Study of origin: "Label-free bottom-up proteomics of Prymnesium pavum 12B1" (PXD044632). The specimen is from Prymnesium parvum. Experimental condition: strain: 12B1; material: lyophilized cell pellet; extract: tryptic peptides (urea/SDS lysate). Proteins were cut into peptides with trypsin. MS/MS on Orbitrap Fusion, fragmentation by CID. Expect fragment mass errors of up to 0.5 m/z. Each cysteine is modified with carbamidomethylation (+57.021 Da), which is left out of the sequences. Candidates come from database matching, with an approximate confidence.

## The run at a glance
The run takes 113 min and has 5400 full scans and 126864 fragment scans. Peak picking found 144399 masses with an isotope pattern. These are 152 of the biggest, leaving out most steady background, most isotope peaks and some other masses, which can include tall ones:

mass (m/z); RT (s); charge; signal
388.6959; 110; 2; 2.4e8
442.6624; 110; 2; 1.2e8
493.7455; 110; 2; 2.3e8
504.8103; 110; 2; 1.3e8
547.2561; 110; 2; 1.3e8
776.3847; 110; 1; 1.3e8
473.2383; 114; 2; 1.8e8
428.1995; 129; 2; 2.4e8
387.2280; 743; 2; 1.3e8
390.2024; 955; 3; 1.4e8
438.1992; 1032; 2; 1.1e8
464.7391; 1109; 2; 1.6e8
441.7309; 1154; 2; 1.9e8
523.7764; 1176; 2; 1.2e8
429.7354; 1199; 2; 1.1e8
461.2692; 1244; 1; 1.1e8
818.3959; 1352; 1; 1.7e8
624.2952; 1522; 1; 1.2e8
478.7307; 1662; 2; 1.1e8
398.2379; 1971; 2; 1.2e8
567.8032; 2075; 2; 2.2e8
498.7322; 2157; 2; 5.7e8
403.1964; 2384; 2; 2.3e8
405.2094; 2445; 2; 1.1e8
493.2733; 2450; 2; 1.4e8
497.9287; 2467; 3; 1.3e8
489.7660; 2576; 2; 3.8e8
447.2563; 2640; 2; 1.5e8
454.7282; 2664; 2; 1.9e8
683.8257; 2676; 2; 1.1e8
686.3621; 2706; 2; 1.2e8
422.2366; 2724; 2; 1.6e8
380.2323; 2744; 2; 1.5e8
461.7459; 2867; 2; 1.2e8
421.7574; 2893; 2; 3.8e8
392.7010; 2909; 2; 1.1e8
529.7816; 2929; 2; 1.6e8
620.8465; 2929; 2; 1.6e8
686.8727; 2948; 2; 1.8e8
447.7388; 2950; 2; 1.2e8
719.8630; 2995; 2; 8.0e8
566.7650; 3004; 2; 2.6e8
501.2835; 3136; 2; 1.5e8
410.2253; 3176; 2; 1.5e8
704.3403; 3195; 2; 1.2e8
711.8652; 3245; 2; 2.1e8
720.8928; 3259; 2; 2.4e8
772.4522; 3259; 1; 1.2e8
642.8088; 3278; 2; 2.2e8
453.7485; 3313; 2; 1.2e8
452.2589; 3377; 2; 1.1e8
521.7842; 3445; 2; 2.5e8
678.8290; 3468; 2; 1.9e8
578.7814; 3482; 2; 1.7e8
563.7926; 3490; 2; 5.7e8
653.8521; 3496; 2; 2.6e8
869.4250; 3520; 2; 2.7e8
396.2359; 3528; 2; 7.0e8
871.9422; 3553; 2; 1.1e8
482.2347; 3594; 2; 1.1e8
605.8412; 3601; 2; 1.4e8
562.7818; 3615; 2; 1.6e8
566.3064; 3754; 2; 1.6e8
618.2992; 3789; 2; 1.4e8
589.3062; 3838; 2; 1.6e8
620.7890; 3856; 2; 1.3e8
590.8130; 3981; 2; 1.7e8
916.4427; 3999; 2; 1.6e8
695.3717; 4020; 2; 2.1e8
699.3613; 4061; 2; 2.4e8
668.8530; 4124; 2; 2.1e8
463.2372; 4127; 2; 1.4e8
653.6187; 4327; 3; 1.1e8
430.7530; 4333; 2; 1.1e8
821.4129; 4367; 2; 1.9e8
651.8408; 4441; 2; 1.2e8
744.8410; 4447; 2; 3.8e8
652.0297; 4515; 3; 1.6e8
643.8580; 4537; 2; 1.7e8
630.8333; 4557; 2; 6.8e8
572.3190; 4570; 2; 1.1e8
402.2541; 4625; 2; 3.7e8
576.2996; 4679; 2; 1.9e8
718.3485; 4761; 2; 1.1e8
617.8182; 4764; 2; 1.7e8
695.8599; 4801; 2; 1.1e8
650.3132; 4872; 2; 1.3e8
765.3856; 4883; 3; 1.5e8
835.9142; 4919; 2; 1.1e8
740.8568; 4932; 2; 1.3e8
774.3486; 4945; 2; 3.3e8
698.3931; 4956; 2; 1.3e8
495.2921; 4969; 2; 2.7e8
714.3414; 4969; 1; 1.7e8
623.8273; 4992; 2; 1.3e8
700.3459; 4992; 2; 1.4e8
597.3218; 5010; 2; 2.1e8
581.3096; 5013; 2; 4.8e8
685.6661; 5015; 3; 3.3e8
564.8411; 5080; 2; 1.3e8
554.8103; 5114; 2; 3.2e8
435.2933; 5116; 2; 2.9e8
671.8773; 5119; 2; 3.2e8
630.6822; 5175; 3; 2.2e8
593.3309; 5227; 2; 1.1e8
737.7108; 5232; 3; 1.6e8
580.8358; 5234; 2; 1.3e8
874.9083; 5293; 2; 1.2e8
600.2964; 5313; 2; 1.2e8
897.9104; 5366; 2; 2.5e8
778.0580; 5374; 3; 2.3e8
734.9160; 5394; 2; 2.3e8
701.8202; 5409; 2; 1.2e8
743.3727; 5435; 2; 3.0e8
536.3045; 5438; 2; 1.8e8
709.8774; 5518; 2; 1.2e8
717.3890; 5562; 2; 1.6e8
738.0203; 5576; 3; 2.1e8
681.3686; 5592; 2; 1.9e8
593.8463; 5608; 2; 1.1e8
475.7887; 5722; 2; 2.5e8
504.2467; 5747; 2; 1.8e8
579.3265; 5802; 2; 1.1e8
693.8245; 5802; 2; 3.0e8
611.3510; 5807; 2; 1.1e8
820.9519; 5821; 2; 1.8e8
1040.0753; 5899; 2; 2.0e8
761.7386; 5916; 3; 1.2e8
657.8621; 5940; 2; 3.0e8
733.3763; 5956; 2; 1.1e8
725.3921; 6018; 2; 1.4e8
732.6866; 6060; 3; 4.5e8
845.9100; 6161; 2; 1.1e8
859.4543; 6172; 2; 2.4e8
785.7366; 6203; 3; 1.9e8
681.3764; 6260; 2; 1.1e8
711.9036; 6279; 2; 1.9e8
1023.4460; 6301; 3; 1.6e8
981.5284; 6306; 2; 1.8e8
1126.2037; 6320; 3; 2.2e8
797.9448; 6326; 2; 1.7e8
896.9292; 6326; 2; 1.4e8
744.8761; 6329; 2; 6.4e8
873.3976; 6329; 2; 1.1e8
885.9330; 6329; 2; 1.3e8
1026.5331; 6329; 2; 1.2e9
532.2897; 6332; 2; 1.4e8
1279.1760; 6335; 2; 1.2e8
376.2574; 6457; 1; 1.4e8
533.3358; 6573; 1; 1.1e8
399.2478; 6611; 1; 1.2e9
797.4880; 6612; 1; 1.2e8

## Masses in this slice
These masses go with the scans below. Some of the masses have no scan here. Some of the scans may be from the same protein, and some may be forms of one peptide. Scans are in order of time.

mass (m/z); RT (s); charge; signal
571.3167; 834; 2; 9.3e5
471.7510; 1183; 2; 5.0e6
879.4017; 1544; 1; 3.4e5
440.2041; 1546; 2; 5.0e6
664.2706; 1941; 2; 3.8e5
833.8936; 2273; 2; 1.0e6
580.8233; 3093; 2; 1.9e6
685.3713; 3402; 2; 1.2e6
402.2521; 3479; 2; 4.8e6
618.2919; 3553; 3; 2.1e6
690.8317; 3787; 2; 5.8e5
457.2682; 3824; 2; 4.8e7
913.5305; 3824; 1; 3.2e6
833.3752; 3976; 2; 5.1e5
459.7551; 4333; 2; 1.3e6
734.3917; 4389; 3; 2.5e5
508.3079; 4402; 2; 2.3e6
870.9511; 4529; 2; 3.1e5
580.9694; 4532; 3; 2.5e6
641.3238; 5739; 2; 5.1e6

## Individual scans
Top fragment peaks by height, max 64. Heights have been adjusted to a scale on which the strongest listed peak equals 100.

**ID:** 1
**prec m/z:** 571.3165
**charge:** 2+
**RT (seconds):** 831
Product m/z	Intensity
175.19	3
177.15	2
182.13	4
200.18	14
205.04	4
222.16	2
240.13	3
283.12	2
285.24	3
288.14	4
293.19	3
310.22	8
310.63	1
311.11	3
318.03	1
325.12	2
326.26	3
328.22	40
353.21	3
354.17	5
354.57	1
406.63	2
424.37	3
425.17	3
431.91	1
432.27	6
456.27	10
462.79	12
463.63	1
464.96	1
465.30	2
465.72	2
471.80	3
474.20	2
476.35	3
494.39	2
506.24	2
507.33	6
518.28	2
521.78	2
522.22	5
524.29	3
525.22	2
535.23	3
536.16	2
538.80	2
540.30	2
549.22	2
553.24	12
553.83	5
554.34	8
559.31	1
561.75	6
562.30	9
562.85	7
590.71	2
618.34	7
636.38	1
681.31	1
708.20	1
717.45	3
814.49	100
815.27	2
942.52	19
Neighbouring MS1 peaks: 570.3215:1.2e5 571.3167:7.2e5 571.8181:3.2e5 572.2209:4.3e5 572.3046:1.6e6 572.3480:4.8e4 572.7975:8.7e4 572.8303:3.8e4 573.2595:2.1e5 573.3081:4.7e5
Annotation: 814.49 y7 | 328.22 b3 | 942.52 y8 | 200.18 b2 | 462.79 y8-H2O++ | 562.30 precursor-H2O++ | 310.22 b3-H2O | 618.34 y5 | 507.33 b5-NH3 | 432.27 y3 | 182.13 b2-H2O | 524.29 b5 | 175.19 y1 | 471.80 y8++ | 717.45 y6
Suggested sequence: AKQPVSVQER
Probability correct: 0.99

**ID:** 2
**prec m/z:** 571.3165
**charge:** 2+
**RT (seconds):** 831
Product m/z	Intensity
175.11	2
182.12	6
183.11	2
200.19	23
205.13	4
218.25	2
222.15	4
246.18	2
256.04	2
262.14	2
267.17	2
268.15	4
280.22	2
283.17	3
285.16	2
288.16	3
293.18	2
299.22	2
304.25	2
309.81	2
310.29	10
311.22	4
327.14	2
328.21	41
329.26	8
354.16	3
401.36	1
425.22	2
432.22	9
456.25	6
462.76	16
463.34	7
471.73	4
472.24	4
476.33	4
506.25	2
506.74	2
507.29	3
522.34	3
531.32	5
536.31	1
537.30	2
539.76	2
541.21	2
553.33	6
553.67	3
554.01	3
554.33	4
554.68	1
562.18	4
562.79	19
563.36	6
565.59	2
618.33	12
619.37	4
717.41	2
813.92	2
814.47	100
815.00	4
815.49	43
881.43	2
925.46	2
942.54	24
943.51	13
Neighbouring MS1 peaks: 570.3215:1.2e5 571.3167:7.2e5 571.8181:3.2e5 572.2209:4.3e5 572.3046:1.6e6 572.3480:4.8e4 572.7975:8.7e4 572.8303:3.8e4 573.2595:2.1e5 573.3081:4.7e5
Same precursor as scan 1 and at about the same time. Recurring here: that scan's b3, y1, y3, y5, y6, y7, y8 and y8++.
Annotation: 814.47 y7 | 328.21 b3 | 942.54 y8 | 200.19 b2 | 462.76 y8-H2O++ | 943.51 y8 iso1 | 618.33 y5 | 310.29 b3-H2O | 432.22 y3 | 182.12 b2-H2O | 531.32 y4 | 471.73 y8++ | 619.37 y5 iso1 | 507.29 b5-NH3 | 717.41 y6 | 175.11 y1
Suggested sequence: AKQPVSVQER
Probability correct: 0.99

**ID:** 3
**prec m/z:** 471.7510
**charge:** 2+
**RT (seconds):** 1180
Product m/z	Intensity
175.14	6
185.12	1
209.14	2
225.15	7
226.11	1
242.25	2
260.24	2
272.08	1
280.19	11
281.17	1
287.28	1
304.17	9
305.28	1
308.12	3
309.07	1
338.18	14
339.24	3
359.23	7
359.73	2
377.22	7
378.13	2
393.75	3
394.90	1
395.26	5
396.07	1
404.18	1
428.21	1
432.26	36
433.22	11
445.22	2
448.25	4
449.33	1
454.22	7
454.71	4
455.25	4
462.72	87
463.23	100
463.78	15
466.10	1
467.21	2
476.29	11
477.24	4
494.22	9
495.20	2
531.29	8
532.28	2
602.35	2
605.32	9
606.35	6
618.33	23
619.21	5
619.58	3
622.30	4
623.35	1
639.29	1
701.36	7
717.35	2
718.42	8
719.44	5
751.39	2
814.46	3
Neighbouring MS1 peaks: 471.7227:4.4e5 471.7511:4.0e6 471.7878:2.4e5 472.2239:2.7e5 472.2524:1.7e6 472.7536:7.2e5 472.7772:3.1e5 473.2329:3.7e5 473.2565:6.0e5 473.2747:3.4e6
Relative to scan 1, this peptide measures about 199.13 Da lighter. The peaks in common include scan 1's y1, y3, y5, y6 and y7.
Annotation: 463.23 precursor-H2O++ | 432.26 y3 | 618.33 y5 | 433.22 y3 iso1 | 494.22 b5-NH3 | 304.17 y2 | 531.29 y4 | 359.23 y6++ | 175.14 y1 | 395.26 b4-NH3 | 619.21 y5 iso1 | 622.30 b6-NH3 | 814.46 y7 | 308.12 b3-NH3 | 532.28 y4 iso1 | 751.39 b7-NH3 | 495.20 b5-NH3 iso1 | 717.35 y6 | 623.35 b6-NH3 iso1 | 396.07 b4-NH3 iso1
Suggested sequence: QPVSVQER
Probability correct: 0.99

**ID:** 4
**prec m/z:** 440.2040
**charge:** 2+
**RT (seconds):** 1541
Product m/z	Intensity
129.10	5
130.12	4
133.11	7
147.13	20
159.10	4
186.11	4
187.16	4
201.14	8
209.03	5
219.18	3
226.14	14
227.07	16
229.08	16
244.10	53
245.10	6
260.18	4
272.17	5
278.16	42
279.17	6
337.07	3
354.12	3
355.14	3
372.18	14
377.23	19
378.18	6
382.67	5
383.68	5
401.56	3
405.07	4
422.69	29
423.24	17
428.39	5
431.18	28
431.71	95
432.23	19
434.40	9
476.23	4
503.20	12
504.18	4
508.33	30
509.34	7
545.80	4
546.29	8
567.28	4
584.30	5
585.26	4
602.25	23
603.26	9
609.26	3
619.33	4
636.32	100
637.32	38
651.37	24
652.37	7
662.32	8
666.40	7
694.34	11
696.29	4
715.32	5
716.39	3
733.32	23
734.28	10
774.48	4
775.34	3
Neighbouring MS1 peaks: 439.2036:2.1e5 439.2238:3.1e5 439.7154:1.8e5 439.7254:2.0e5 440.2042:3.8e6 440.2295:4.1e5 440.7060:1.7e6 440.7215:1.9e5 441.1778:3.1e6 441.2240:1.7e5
Annotation: 636.32 y5 | 244.10 b2 | 278.16 y2 | 637.32 y5 iso1 | 508.33 y4 | 431.18 precursor-H2O++ | 602.25 b5 | 733.32 b6 | 147.13 y1 | 377.23 y3 | 227.07 b2-NH3 | 226.14 b2-H2O | 372.18 b3 | 503.20 b4 | 734.28 b6 iso1 | 603.26 b5 iso1 | 509.34 y4 iso1 | 378.18 y3 iso1 | 382.67 y6++ | 584.30 b5-H2O | 129.10 y1-H2O | 715.32 b6-H2O | 619.33 y5-NH3 | 504.18 b4 iso1 | 260.18 y2-H2O | 355.14 b3-NH3 | 354.12 b3-H2O
Suggested sequence: DQQMVMK
Probability correct: 0.99

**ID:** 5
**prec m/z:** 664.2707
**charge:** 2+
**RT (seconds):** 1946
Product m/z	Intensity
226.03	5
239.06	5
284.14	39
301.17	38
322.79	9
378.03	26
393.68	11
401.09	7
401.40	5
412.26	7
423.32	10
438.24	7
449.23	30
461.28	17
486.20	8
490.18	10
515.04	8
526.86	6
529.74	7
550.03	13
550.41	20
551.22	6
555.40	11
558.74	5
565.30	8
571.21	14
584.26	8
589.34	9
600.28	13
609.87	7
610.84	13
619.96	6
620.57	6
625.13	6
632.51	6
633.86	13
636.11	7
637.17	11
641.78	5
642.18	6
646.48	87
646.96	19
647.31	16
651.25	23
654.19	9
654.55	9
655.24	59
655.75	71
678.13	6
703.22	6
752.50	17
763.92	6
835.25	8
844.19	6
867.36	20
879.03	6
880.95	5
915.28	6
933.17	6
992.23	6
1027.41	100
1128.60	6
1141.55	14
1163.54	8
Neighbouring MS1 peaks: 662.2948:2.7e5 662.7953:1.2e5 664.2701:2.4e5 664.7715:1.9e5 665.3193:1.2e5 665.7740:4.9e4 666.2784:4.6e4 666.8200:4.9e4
Annotation: 1027.41 y9 | 655.75 precursor-H2O++ | 284.14 b2-NH3 | 301.17 b2 | 449.23 y4 | 378.03 y3 | 651.25 y6 | 867.36 y8 | 550.41 y5 | 461.28 b3 | 752.50 y7 | 571.21 y10++ | 1141.55 y10 | 1163.54 b10-H2O | 551.22 y5 iso1
Suggested sequence: WNCDTTTACAK
Probability correct: 0.99

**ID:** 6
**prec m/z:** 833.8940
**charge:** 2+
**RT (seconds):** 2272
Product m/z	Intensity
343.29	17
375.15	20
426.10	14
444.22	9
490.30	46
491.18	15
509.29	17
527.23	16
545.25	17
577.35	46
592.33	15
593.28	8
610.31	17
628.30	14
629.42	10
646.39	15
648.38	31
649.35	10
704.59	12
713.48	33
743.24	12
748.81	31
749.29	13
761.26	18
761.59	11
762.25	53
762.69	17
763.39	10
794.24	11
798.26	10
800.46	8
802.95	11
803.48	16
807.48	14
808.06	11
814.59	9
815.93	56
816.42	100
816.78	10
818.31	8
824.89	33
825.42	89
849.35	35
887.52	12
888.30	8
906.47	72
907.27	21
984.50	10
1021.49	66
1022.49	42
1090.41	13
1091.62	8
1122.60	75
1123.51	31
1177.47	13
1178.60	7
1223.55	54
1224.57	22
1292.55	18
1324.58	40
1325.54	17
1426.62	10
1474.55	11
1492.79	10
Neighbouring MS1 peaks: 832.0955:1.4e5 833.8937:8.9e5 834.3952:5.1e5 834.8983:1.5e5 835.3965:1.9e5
Annotation: 1122.60 y11 | 906.47 y9 | 1021.49 y10 | 1223.55 y12 | 762.25 y7 | 490.30 y4 | 577.35 y5 | 1022.49 y10 iso1 | 1324.58 y13 | 849.35 y8 | 824.89 precursor-H2O++ | 713.48 y14++ | 1123.51 y11 iso1 | 748.81 y15++ | 648.38 y6 | 1224.57 y12 iso1 | 375.15 y3 | 1292.55 b14 | 761.26 b8 | 343.29 b4 | 1325.54 y13 iso1 | 545.25 b6 | 527.23 b6-H2O | 491.18 y4 iso1 | 646.39 b7 | 628.30 b7-H2O | 1177.47 b13 | 1090.41 b12 | 887.52 b10-H2O | 1492.79 b16 | 649.35 y6 iso1 | 444.22 b5 | 818.31 b9 | 800.46 b9-H2O | 1178.60 b13 iso1
Suggested sequence: AVATTTTDGSNASDSLR
Probability correct: 0.99

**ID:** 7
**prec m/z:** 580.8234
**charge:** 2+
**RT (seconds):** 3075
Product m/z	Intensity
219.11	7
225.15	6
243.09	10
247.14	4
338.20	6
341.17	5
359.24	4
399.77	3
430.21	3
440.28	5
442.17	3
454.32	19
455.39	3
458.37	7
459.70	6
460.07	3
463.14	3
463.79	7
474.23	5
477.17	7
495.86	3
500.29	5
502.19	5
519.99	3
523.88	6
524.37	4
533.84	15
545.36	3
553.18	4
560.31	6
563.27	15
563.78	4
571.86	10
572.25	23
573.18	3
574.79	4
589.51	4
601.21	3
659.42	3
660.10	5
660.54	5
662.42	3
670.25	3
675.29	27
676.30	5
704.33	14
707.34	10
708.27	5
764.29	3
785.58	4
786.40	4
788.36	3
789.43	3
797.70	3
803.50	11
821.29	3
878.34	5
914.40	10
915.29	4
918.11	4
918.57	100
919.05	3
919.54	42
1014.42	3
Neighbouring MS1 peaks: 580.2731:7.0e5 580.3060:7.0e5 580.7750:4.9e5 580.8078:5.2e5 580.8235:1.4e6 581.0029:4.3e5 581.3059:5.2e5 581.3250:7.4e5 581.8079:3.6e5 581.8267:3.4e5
Annotation: 918.57 y8 | 454.32 y4 | 803.50 y7-H2O | 243.09 b3 | 571.86 precursor-H2O++ | 707.34 b7 | 560.31 b6 | 225.15 b3-H2O | 708.27 b7 iso1 | 786.40 b8-H2O | 455.39 y4 iso1
Suggested sequence: GGKPGYFPPLK
Probability correct: 0.99

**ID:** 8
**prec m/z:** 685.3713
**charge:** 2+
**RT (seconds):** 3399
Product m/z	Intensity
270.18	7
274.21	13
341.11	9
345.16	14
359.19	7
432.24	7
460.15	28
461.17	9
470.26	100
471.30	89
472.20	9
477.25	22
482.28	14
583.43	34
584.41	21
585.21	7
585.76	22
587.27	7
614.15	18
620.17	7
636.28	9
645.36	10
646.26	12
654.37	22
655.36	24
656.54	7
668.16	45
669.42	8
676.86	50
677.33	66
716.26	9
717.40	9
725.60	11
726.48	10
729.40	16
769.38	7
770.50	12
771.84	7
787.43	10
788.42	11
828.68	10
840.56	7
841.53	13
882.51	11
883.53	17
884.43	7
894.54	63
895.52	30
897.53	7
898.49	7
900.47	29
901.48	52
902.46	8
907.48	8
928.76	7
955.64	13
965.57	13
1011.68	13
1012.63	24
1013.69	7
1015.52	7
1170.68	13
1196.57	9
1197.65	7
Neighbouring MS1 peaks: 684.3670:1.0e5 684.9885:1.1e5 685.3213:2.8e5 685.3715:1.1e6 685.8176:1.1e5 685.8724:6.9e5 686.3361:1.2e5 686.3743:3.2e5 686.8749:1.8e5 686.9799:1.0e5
Annotation: 470.26 y4 | 677.33 precursor-NH3++ | 676.86 precursor-H2O++ | 583.43 y5 | 900.47 b11 | 654.37 y6 | 274.21 y2 | 1011.68 y11 | 882.51 b11-H2O | 725.60 y7 | 787.43 b10 | 645.36 b8 | 341.11 b4-H2O | 716.26 b9 | 270.18 b3-H2O | 840.56 y8 | 897.53 y9 | 769.38 b10-H2O | 359.19 b4
Suggested sequence: VTSAGGGDAALPVVR
Probability correct: 0.99

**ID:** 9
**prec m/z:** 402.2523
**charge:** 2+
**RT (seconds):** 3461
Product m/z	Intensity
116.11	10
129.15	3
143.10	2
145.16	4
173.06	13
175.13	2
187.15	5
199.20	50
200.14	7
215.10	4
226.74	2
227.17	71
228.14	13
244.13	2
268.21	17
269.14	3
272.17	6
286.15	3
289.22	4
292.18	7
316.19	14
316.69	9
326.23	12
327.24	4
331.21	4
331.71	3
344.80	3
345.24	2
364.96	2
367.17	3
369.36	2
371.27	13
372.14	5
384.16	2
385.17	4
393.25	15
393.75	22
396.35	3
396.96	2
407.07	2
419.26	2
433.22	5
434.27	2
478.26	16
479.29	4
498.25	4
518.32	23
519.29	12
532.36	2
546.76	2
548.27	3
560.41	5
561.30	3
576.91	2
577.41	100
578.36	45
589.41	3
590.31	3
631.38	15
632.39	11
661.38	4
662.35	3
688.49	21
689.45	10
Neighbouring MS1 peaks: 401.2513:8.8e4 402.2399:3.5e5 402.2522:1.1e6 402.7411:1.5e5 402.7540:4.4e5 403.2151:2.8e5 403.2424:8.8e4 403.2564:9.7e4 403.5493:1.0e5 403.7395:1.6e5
Annotation: 577.41 y5 | 227.17 b2 | 199.20 a2 | 578.36 y5 iso1 | 688.49 b6 | 478.26 y4 | 393.25 precursor-H2O++ | 326.23 b3 | 689.45 b6 iso1 | 116.11 y1 | 560.41 b5 | 479.29 y4 iso1 | 289.22 y5++ | 561.30 b5 iso1 | 369.36 a4 | 532.36 a5 | 244.13 y2
Suggested sequence: LIVAYKP
Probability correct: 0.99

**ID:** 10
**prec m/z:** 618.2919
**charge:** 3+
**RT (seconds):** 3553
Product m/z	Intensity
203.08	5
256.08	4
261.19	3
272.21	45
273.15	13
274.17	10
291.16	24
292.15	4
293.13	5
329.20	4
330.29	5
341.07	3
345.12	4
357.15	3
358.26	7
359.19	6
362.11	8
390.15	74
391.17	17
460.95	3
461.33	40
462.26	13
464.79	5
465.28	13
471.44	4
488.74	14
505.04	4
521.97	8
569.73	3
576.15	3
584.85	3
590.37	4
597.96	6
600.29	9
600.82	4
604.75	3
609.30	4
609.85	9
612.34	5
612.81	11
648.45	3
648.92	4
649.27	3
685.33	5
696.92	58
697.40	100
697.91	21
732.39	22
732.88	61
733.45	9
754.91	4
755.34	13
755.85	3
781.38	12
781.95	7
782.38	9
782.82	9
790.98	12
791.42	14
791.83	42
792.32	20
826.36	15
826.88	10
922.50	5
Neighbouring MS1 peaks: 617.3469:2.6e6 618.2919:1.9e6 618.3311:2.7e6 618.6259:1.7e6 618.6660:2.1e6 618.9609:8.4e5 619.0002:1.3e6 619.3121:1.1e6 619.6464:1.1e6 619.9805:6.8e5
Annotation: 272.21 y2 | 791.83 b15++ | 826.36 y15++ | 755.34 y13++ | 781.38 y14-H2O++ | 203.08 b2 | 685.33 y7 | 256.08 b3-H2O | 345.12 b4
Suggested sequence: TTAAPQQHWFGPSGDPR
Probability correct: 0.98

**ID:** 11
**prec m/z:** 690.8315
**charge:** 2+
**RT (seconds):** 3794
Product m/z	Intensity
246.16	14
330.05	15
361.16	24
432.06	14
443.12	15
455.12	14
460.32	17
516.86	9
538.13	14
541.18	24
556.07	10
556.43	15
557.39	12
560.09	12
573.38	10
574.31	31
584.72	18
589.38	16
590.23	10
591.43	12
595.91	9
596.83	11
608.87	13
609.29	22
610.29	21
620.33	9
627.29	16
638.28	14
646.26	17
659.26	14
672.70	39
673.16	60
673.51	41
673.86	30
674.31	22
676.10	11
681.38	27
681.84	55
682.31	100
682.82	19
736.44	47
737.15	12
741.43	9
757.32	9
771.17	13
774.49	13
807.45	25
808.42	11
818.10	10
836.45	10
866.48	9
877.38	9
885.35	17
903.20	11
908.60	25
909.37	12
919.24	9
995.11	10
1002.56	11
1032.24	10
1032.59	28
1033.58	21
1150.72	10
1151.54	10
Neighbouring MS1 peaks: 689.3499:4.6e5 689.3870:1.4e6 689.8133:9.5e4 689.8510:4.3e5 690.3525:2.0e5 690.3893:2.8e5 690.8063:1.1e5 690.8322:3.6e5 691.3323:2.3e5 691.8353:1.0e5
Annotation: 682.31 precursor-H2O++ | 736.44 y6 | 574.31 b6 | 807.45 y7 | 908.60 y8 | 361.16 y3 | 460.32 y4 | 589.38 y5 | 627.29 b7-H2O | 246.16 y2 | 1002.56 b10-H2O | 808.42 y7 iso1 | 1150.72 y11
Suggested sequence: ETGANTAFEVDVK
Probability correct: 0.99

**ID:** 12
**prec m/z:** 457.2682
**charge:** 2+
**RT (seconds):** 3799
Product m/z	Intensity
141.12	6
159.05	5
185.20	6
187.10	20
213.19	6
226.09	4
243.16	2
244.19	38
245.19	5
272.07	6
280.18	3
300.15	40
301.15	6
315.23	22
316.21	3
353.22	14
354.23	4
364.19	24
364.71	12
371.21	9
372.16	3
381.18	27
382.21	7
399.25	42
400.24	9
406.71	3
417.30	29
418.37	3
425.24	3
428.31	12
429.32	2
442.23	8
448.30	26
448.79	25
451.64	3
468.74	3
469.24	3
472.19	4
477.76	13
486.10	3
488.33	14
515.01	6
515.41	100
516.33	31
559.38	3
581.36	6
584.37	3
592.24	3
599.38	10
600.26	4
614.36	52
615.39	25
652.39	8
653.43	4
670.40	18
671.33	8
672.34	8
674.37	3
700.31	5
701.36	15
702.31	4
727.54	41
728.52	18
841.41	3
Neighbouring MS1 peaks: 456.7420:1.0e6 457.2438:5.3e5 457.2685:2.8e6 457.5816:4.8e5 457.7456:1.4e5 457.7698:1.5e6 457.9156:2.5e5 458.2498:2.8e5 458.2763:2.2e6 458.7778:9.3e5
Annotation: 515.41 y5 | 614.36 y6 | 399.25 b4 | 727.54 y7 | 300.15 b3 | 244.19 y2 | 516.33 y5 iso1 | 381.18 b4-H2O | 448.30 precursor-H2O++ | 615.39 y6 iso1 | 364.19 y7++ | 315.23 y3 | 187.10 b2 | 728.52 y7 iso1 | 670.40 b7 | 428.31 y4 | 599.38 b6 | 371.21 a4 | 400.24 b4 iso1 | 652.39 b7-H2O | 671.33 b7 iso1 | 382.21 b4-H2O iso1 | 581.36 b6-H2O | 159.05 a2 | 653.43 b7-H2O iso1 | 600.26 b6 iso1 | 226.09 y2-H2O | 429.32 y4 iso1
Suggested sequence: ADLVSLAPK
Probability correct: 0.99

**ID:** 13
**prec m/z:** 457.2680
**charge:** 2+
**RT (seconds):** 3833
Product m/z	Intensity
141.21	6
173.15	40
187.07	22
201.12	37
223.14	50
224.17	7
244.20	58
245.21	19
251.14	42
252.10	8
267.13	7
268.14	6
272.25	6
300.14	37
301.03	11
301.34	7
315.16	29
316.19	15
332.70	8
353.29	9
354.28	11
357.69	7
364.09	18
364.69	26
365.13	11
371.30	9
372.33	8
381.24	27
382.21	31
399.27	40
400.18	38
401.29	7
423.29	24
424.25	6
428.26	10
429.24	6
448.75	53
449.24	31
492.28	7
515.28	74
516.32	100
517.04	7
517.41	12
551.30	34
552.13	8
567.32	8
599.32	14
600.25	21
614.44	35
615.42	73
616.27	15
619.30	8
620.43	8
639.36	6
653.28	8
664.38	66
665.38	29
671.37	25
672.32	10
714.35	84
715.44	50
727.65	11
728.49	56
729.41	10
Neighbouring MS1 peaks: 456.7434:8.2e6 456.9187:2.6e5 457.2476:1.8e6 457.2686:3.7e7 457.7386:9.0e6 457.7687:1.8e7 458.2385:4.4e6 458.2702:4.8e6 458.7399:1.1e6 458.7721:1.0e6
The same precursor as scan 12. Recurring here: that scan's b3, b4, b6, y2, y3, y4, y5 and y6.
Annotation: 515.28 y5 | 244.20 y2 | 399.27 b4 | 300.14 b3 | 614.44 y6 | 315.16 y3 | 381.24 b4-H2O | 187.07 b2 | 599.32 b6 | 428.26 y4 | 272.25 a3
Suggested sequence: ADLVSLAPK
Probability correct: 0.99

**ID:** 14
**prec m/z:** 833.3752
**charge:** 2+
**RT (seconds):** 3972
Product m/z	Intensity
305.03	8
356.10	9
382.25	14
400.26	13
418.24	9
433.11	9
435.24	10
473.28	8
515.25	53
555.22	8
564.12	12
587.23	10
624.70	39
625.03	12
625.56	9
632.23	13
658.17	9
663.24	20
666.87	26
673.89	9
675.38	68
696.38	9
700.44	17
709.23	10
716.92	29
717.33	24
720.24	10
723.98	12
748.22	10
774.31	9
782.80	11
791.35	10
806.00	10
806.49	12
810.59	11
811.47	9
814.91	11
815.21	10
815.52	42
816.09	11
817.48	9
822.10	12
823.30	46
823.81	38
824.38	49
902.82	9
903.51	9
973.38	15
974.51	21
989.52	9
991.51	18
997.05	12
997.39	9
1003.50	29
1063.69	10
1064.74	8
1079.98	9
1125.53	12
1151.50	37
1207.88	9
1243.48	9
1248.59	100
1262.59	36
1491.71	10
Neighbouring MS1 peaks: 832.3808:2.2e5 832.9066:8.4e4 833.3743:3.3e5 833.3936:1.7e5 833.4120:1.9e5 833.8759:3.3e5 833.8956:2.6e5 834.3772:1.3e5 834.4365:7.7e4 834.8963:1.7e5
Annotation: 1248.59 b11 | 675.38 y6 | 515.25 y5 | 824.38 precursor-H2O++ | 1151.50 b10 | 1262.59 y11 | 1003.50 y9 | 663.24 b6 | 991.51 b9 | 973.38 b9-H2O | 400.26 y4-H2O | 564.12 b5 | 1491.71 b14 | 418.24 y4 | 305.03 b3
Suggested sequence: CSGVCVTNICPGSVR
Probability correct: 0.99

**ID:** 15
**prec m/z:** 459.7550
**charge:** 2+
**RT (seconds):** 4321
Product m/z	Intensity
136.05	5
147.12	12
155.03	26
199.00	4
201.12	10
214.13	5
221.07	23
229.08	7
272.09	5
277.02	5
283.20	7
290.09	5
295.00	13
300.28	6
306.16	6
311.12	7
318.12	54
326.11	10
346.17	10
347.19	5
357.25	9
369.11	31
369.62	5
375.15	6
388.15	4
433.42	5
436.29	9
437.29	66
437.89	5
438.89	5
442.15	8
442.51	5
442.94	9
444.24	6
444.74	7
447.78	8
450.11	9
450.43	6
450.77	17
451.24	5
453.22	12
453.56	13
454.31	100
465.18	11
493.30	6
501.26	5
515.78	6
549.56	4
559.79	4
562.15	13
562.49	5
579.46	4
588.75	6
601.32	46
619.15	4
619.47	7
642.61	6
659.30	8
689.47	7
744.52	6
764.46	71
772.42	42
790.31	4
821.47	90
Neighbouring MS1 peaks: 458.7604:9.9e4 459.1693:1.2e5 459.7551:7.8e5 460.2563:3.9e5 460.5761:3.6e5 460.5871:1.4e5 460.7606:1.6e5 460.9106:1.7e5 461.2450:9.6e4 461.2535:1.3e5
Compared with scan 7, the neutral mass is about 242.14 Da lighter. The peaks in common include scan 7's y4. Moved by the same mass: that scan's b6 to 318.12 (b3 here), b7 to 465.18 (b4 here).
Annotation: 454.31 y4 | 821.47 y7 | 764.46 y6 | 318.12 b3 | 601.32 y5 | 772.42 b7 | 155.03 b2 | 450.77 precursor-H2O++ | 562.15 b5 | 147.12 y1 | 465.18 b4 | 357.25 y3 | 436.29 y4-H2O | 659.30 b6 | 136.05 imm(Y) | 290.09 a3
Suggested sequence: PGYFPPLK
Probability correct: 0.99

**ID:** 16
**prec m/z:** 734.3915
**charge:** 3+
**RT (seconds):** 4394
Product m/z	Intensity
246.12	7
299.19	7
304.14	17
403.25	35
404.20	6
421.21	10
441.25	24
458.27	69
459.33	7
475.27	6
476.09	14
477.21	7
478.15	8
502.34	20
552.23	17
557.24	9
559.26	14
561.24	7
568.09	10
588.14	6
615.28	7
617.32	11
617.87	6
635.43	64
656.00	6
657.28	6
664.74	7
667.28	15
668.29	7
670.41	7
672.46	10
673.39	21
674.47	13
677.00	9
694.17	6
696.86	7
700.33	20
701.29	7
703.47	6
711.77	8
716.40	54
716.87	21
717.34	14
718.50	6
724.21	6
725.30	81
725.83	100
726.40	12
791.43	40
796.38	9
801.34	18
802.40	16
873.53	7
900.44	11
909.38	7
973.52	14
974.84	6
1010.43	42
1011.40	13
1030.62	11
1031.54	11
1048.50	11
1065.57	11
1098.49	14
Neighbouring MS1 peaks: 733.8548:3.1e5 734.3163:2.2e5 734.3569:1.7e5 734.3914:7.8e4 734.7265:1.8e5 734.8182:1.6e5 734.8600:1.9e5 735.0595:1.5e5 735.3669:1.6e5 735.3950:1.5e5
Annotation: 791.43 y7 | 700.33 y13++ | 552.23 y10++ | 1098.49 b10 | 873.53 b8 | 664.74 y12++ | 696.86 b13-H2O++ | 561.24 b5 | 657.28 b6-NH3 | 694.17 y6 | 656.00 y12-H2O++
Suggested sequence: VLNAYLQAPQPSQPPPQPQK
Probability correct: 0.90

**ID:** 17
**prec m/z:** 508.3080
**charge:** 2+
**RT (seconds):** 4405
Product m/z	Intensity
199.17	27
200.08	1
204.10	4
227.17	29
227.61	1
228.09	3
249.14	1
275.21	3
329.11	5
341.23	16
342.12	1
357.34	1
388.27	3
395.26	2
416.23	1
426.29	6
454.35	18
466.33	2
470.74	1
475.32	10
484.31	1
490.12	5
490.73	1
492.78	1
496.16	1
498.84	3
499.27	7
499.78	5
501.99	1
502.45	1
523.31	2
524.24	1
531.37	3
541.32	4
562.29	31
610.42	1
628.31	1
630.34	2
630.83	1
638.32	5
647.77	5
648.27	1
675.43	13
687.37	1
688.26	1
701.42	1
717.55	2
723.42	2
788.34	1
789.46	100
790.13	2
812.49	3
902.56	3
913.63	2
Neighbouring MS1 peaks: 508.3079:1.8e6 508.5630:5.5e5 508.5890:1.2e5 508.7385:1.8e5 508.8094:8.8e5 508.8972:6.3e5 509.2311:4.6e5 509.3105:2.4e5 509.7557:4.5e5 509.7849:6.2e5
Annotation: 789.46 y8 | 562.29 y6 | 227.17 b2 | 199.17 a2 | 454.35 b4 | 341.23 b3 | 675.43 y7 | 475.32 y5 | 499.27 precursor-H2O++ | 426.29 a4 | 541.32 b5 | 204.10 y2 | 902.56 y9 | 275.21 y3 | 812.49 b8 | 388.27 y4
Suggested sequence: IINISSIAGK
Probability correct: 0.99

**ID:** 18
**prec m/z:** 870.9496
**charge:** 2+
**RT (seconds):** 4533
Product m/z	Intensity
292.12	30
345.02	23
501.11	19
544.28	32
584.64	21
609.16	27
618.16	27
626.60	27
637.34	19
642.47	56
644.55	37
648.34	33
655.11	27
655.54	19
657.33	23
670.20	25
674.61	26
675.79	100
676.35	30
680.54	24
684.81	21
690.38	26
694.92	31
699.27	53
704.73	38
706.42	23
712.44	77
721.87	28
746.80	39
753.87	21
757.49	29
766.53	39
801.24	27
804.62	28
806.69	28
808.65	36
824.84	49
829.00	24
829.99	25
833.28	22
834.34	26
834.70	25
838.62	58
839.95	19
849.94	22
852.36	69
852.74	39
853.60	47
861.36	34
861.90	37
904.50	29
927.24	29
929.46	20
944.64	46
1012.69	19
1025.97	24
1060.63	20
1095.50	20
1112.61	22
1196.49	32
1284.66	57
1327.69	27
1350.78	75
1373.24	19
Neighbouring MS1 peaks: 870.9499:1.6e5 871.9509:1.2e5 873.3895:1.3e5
Annotation: 675.79 y13++ | 1350.78 y13 | 944.64 y9 | 861.90 precursor-H2O++ | 1196.49 y11 or b12 | 292.12 b3 | 757.49 y7-NH3 | 345.02 y3 | 753.87 y15++ | 1095.50 b11
Suggested sequence: SFGVPGDHLGQTTVGIR
Probability correct: 0.90

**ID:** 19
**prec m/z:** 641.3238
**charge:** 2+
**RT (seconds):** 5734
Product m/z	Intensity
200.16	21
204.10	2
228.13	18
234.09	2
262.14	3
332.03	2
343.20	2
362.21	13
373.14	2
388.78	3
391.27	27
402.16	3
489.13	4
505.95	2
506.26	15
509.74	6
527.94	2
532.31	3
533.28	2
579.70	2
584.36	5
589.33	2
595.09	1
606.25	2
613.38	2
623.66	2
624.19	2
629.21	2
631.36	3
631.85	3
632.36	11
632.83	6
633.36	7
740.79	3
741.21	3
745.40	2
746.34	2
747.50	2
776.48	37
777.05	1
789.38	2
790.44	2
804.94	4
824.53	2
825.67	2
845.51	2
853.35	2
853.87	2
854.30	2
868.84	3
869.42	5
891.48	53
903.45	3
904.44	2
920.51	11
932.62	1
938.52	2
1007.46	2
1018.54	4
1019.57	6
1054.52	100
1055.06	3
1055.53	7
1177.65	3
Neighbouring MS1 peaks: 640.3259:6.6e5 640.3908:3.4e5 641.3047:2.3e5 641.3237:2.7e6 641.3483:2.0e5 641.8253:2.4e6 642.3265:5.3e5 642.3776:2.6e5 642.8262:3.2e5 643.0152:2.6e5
Annotation: 1054.52 y10 | 891.48 y9 | 776.48 y8 | 391.27 b3 | 200.16 a2 | 228.13 b2 | 506.26 b4 | 362.21 y4 | 920.51 b8 | 632.36 precursor-H2O++ | 584.36 y11++ | 489.13 b4-NH3 | 903.45 b8-NH3 | 532.31 y6 | 388.78 y8++ | 373.14 b3-H2O | 790.44 b7-NH3 | 789.38 b7-H2O | 904.44 b8-NH3 iso1
Suggested sequence: NLYDPFGLSAGK
Probability correct: 0.99

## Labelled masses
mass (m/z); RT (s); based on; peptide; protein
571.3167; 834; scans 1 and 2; AKQPVSVQER; O-methyltransferase domain-containing protein (A0AB34IM92)
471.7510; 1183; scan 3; QPVSVQER; O-methyltransferase domain-containing protein (A0AB34IM92)
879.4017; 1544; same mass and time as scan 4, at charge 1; DQQMVMK; Translocon Sec61/SecY plug domain-containing protein (A0AB34JZ29)
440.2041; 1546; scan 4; DQQMVMK; Translocon Sec61/SecY plug domain-containing protein (A0AB34JZ29)
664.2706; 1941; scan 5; WNCDTTTACAK; Dehydrogenase/reductase SDR family member 7B (A0AB34J2N6)
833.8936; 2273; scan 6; AVATTTTDGSNASDSLR; RRM domain-containing protein (A0AB34JYN6)
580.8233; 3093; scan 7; GGKPGYFPPLK; Chloroplast light harvesting protein (A0AB34JK05)
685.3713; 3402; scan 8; VTSAGGGDAALPVVR; RRM domain-containing protein (A0AB34JYN6)
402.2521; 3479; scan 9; LIVAYKP; O-methyltransferase domain-containing protein (A0AB34IM92)
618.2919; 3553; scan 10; TTAAPQQHWFGPSGDPR; Aldehyde dehydrogenase domain-containing protein (A0AB34K401)
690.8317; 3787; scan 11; ETGANTAFEVDVK; Dehydrogenase/reductase SDR family member 7B (A0AB34J2N6)
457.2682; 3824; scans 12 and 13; ADLVSLAPK; Chloroplast light harvesting protein (A0AB34JK05)
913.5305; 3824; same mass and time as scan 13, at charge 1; ADLVSLAPK; Chloroplast light harvesting protein (A0AB34JK05)
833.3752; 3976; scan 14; CSGVCVTNICPGSVR; Dehydrogenase/reductase SDR family member 7B (A0AB34J2N6)
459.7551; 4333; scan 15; PGYFPPLK; Chloroplast light harvesting protein (A0AB34JK05)
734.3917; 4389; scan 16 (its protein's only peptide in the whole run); VLNAYLQAPQPSQPPPQPQK; Protein-serine/threonine phosphatase (A0AB34JUY4) (rests on one peptide)
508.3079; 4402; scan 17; IINISSIAGK; Dehydrogenase/reductase SDR family member 7B (A0AB34J2N6)
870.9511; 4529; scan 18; SFGVPGDHLGQTTVGIR; Aldehyde dehydrogenase domain-containing protein (A0AB34K401)
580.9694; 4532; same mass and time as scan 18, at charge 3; SFGVPGDHLGQTTVGIR; Aldehyde dehydrogenase domain-containing protein (A0AB34K401)
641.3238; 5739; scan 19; NLYDPFGLSAGK; Chloroplast light harvesting protein (A0AB34JK05)

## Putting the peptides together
- Scans 1, 2, 3 and 9: 3 peptides of O-methyltransferase domain-containing protein (AB1Y20_013138, A0AB34IM92). These scans cover residues 247-256 and 375-381 of its 381 residues.
- Scans 5, 11, 14 and 17: 4 peptides of Dehydrogenase/reductase SDR family member 7B (AB1Y20_005996, A0AB34J2N6). These scans cover residues 40-50, 152-164, 192-201 and 232-246 of its 335 residues.
- Scans 6 and 8: 2 peptides of RRM domain-containing protein (AB1Y20_020803, A0AB34JYN6). These scans cover residues 126-140 and 383-399 of its 467 residues.
- Scans 7, 12, 13, 15 and 19: 4 peptides of Chloroplast light harvesting protein (AB1Y20_022771, A0AB34JK05). These scans cover residues 32-40, 157-167 and 179-190 of its 270 residues.
- Scans 10 and 18: 2 peptides of Aldehyde dehydrogenase domain-containing protein (AB1Y20_010125, A0AB34K401). These scans cover residues 162-178 and 487-503 of its 539 residues.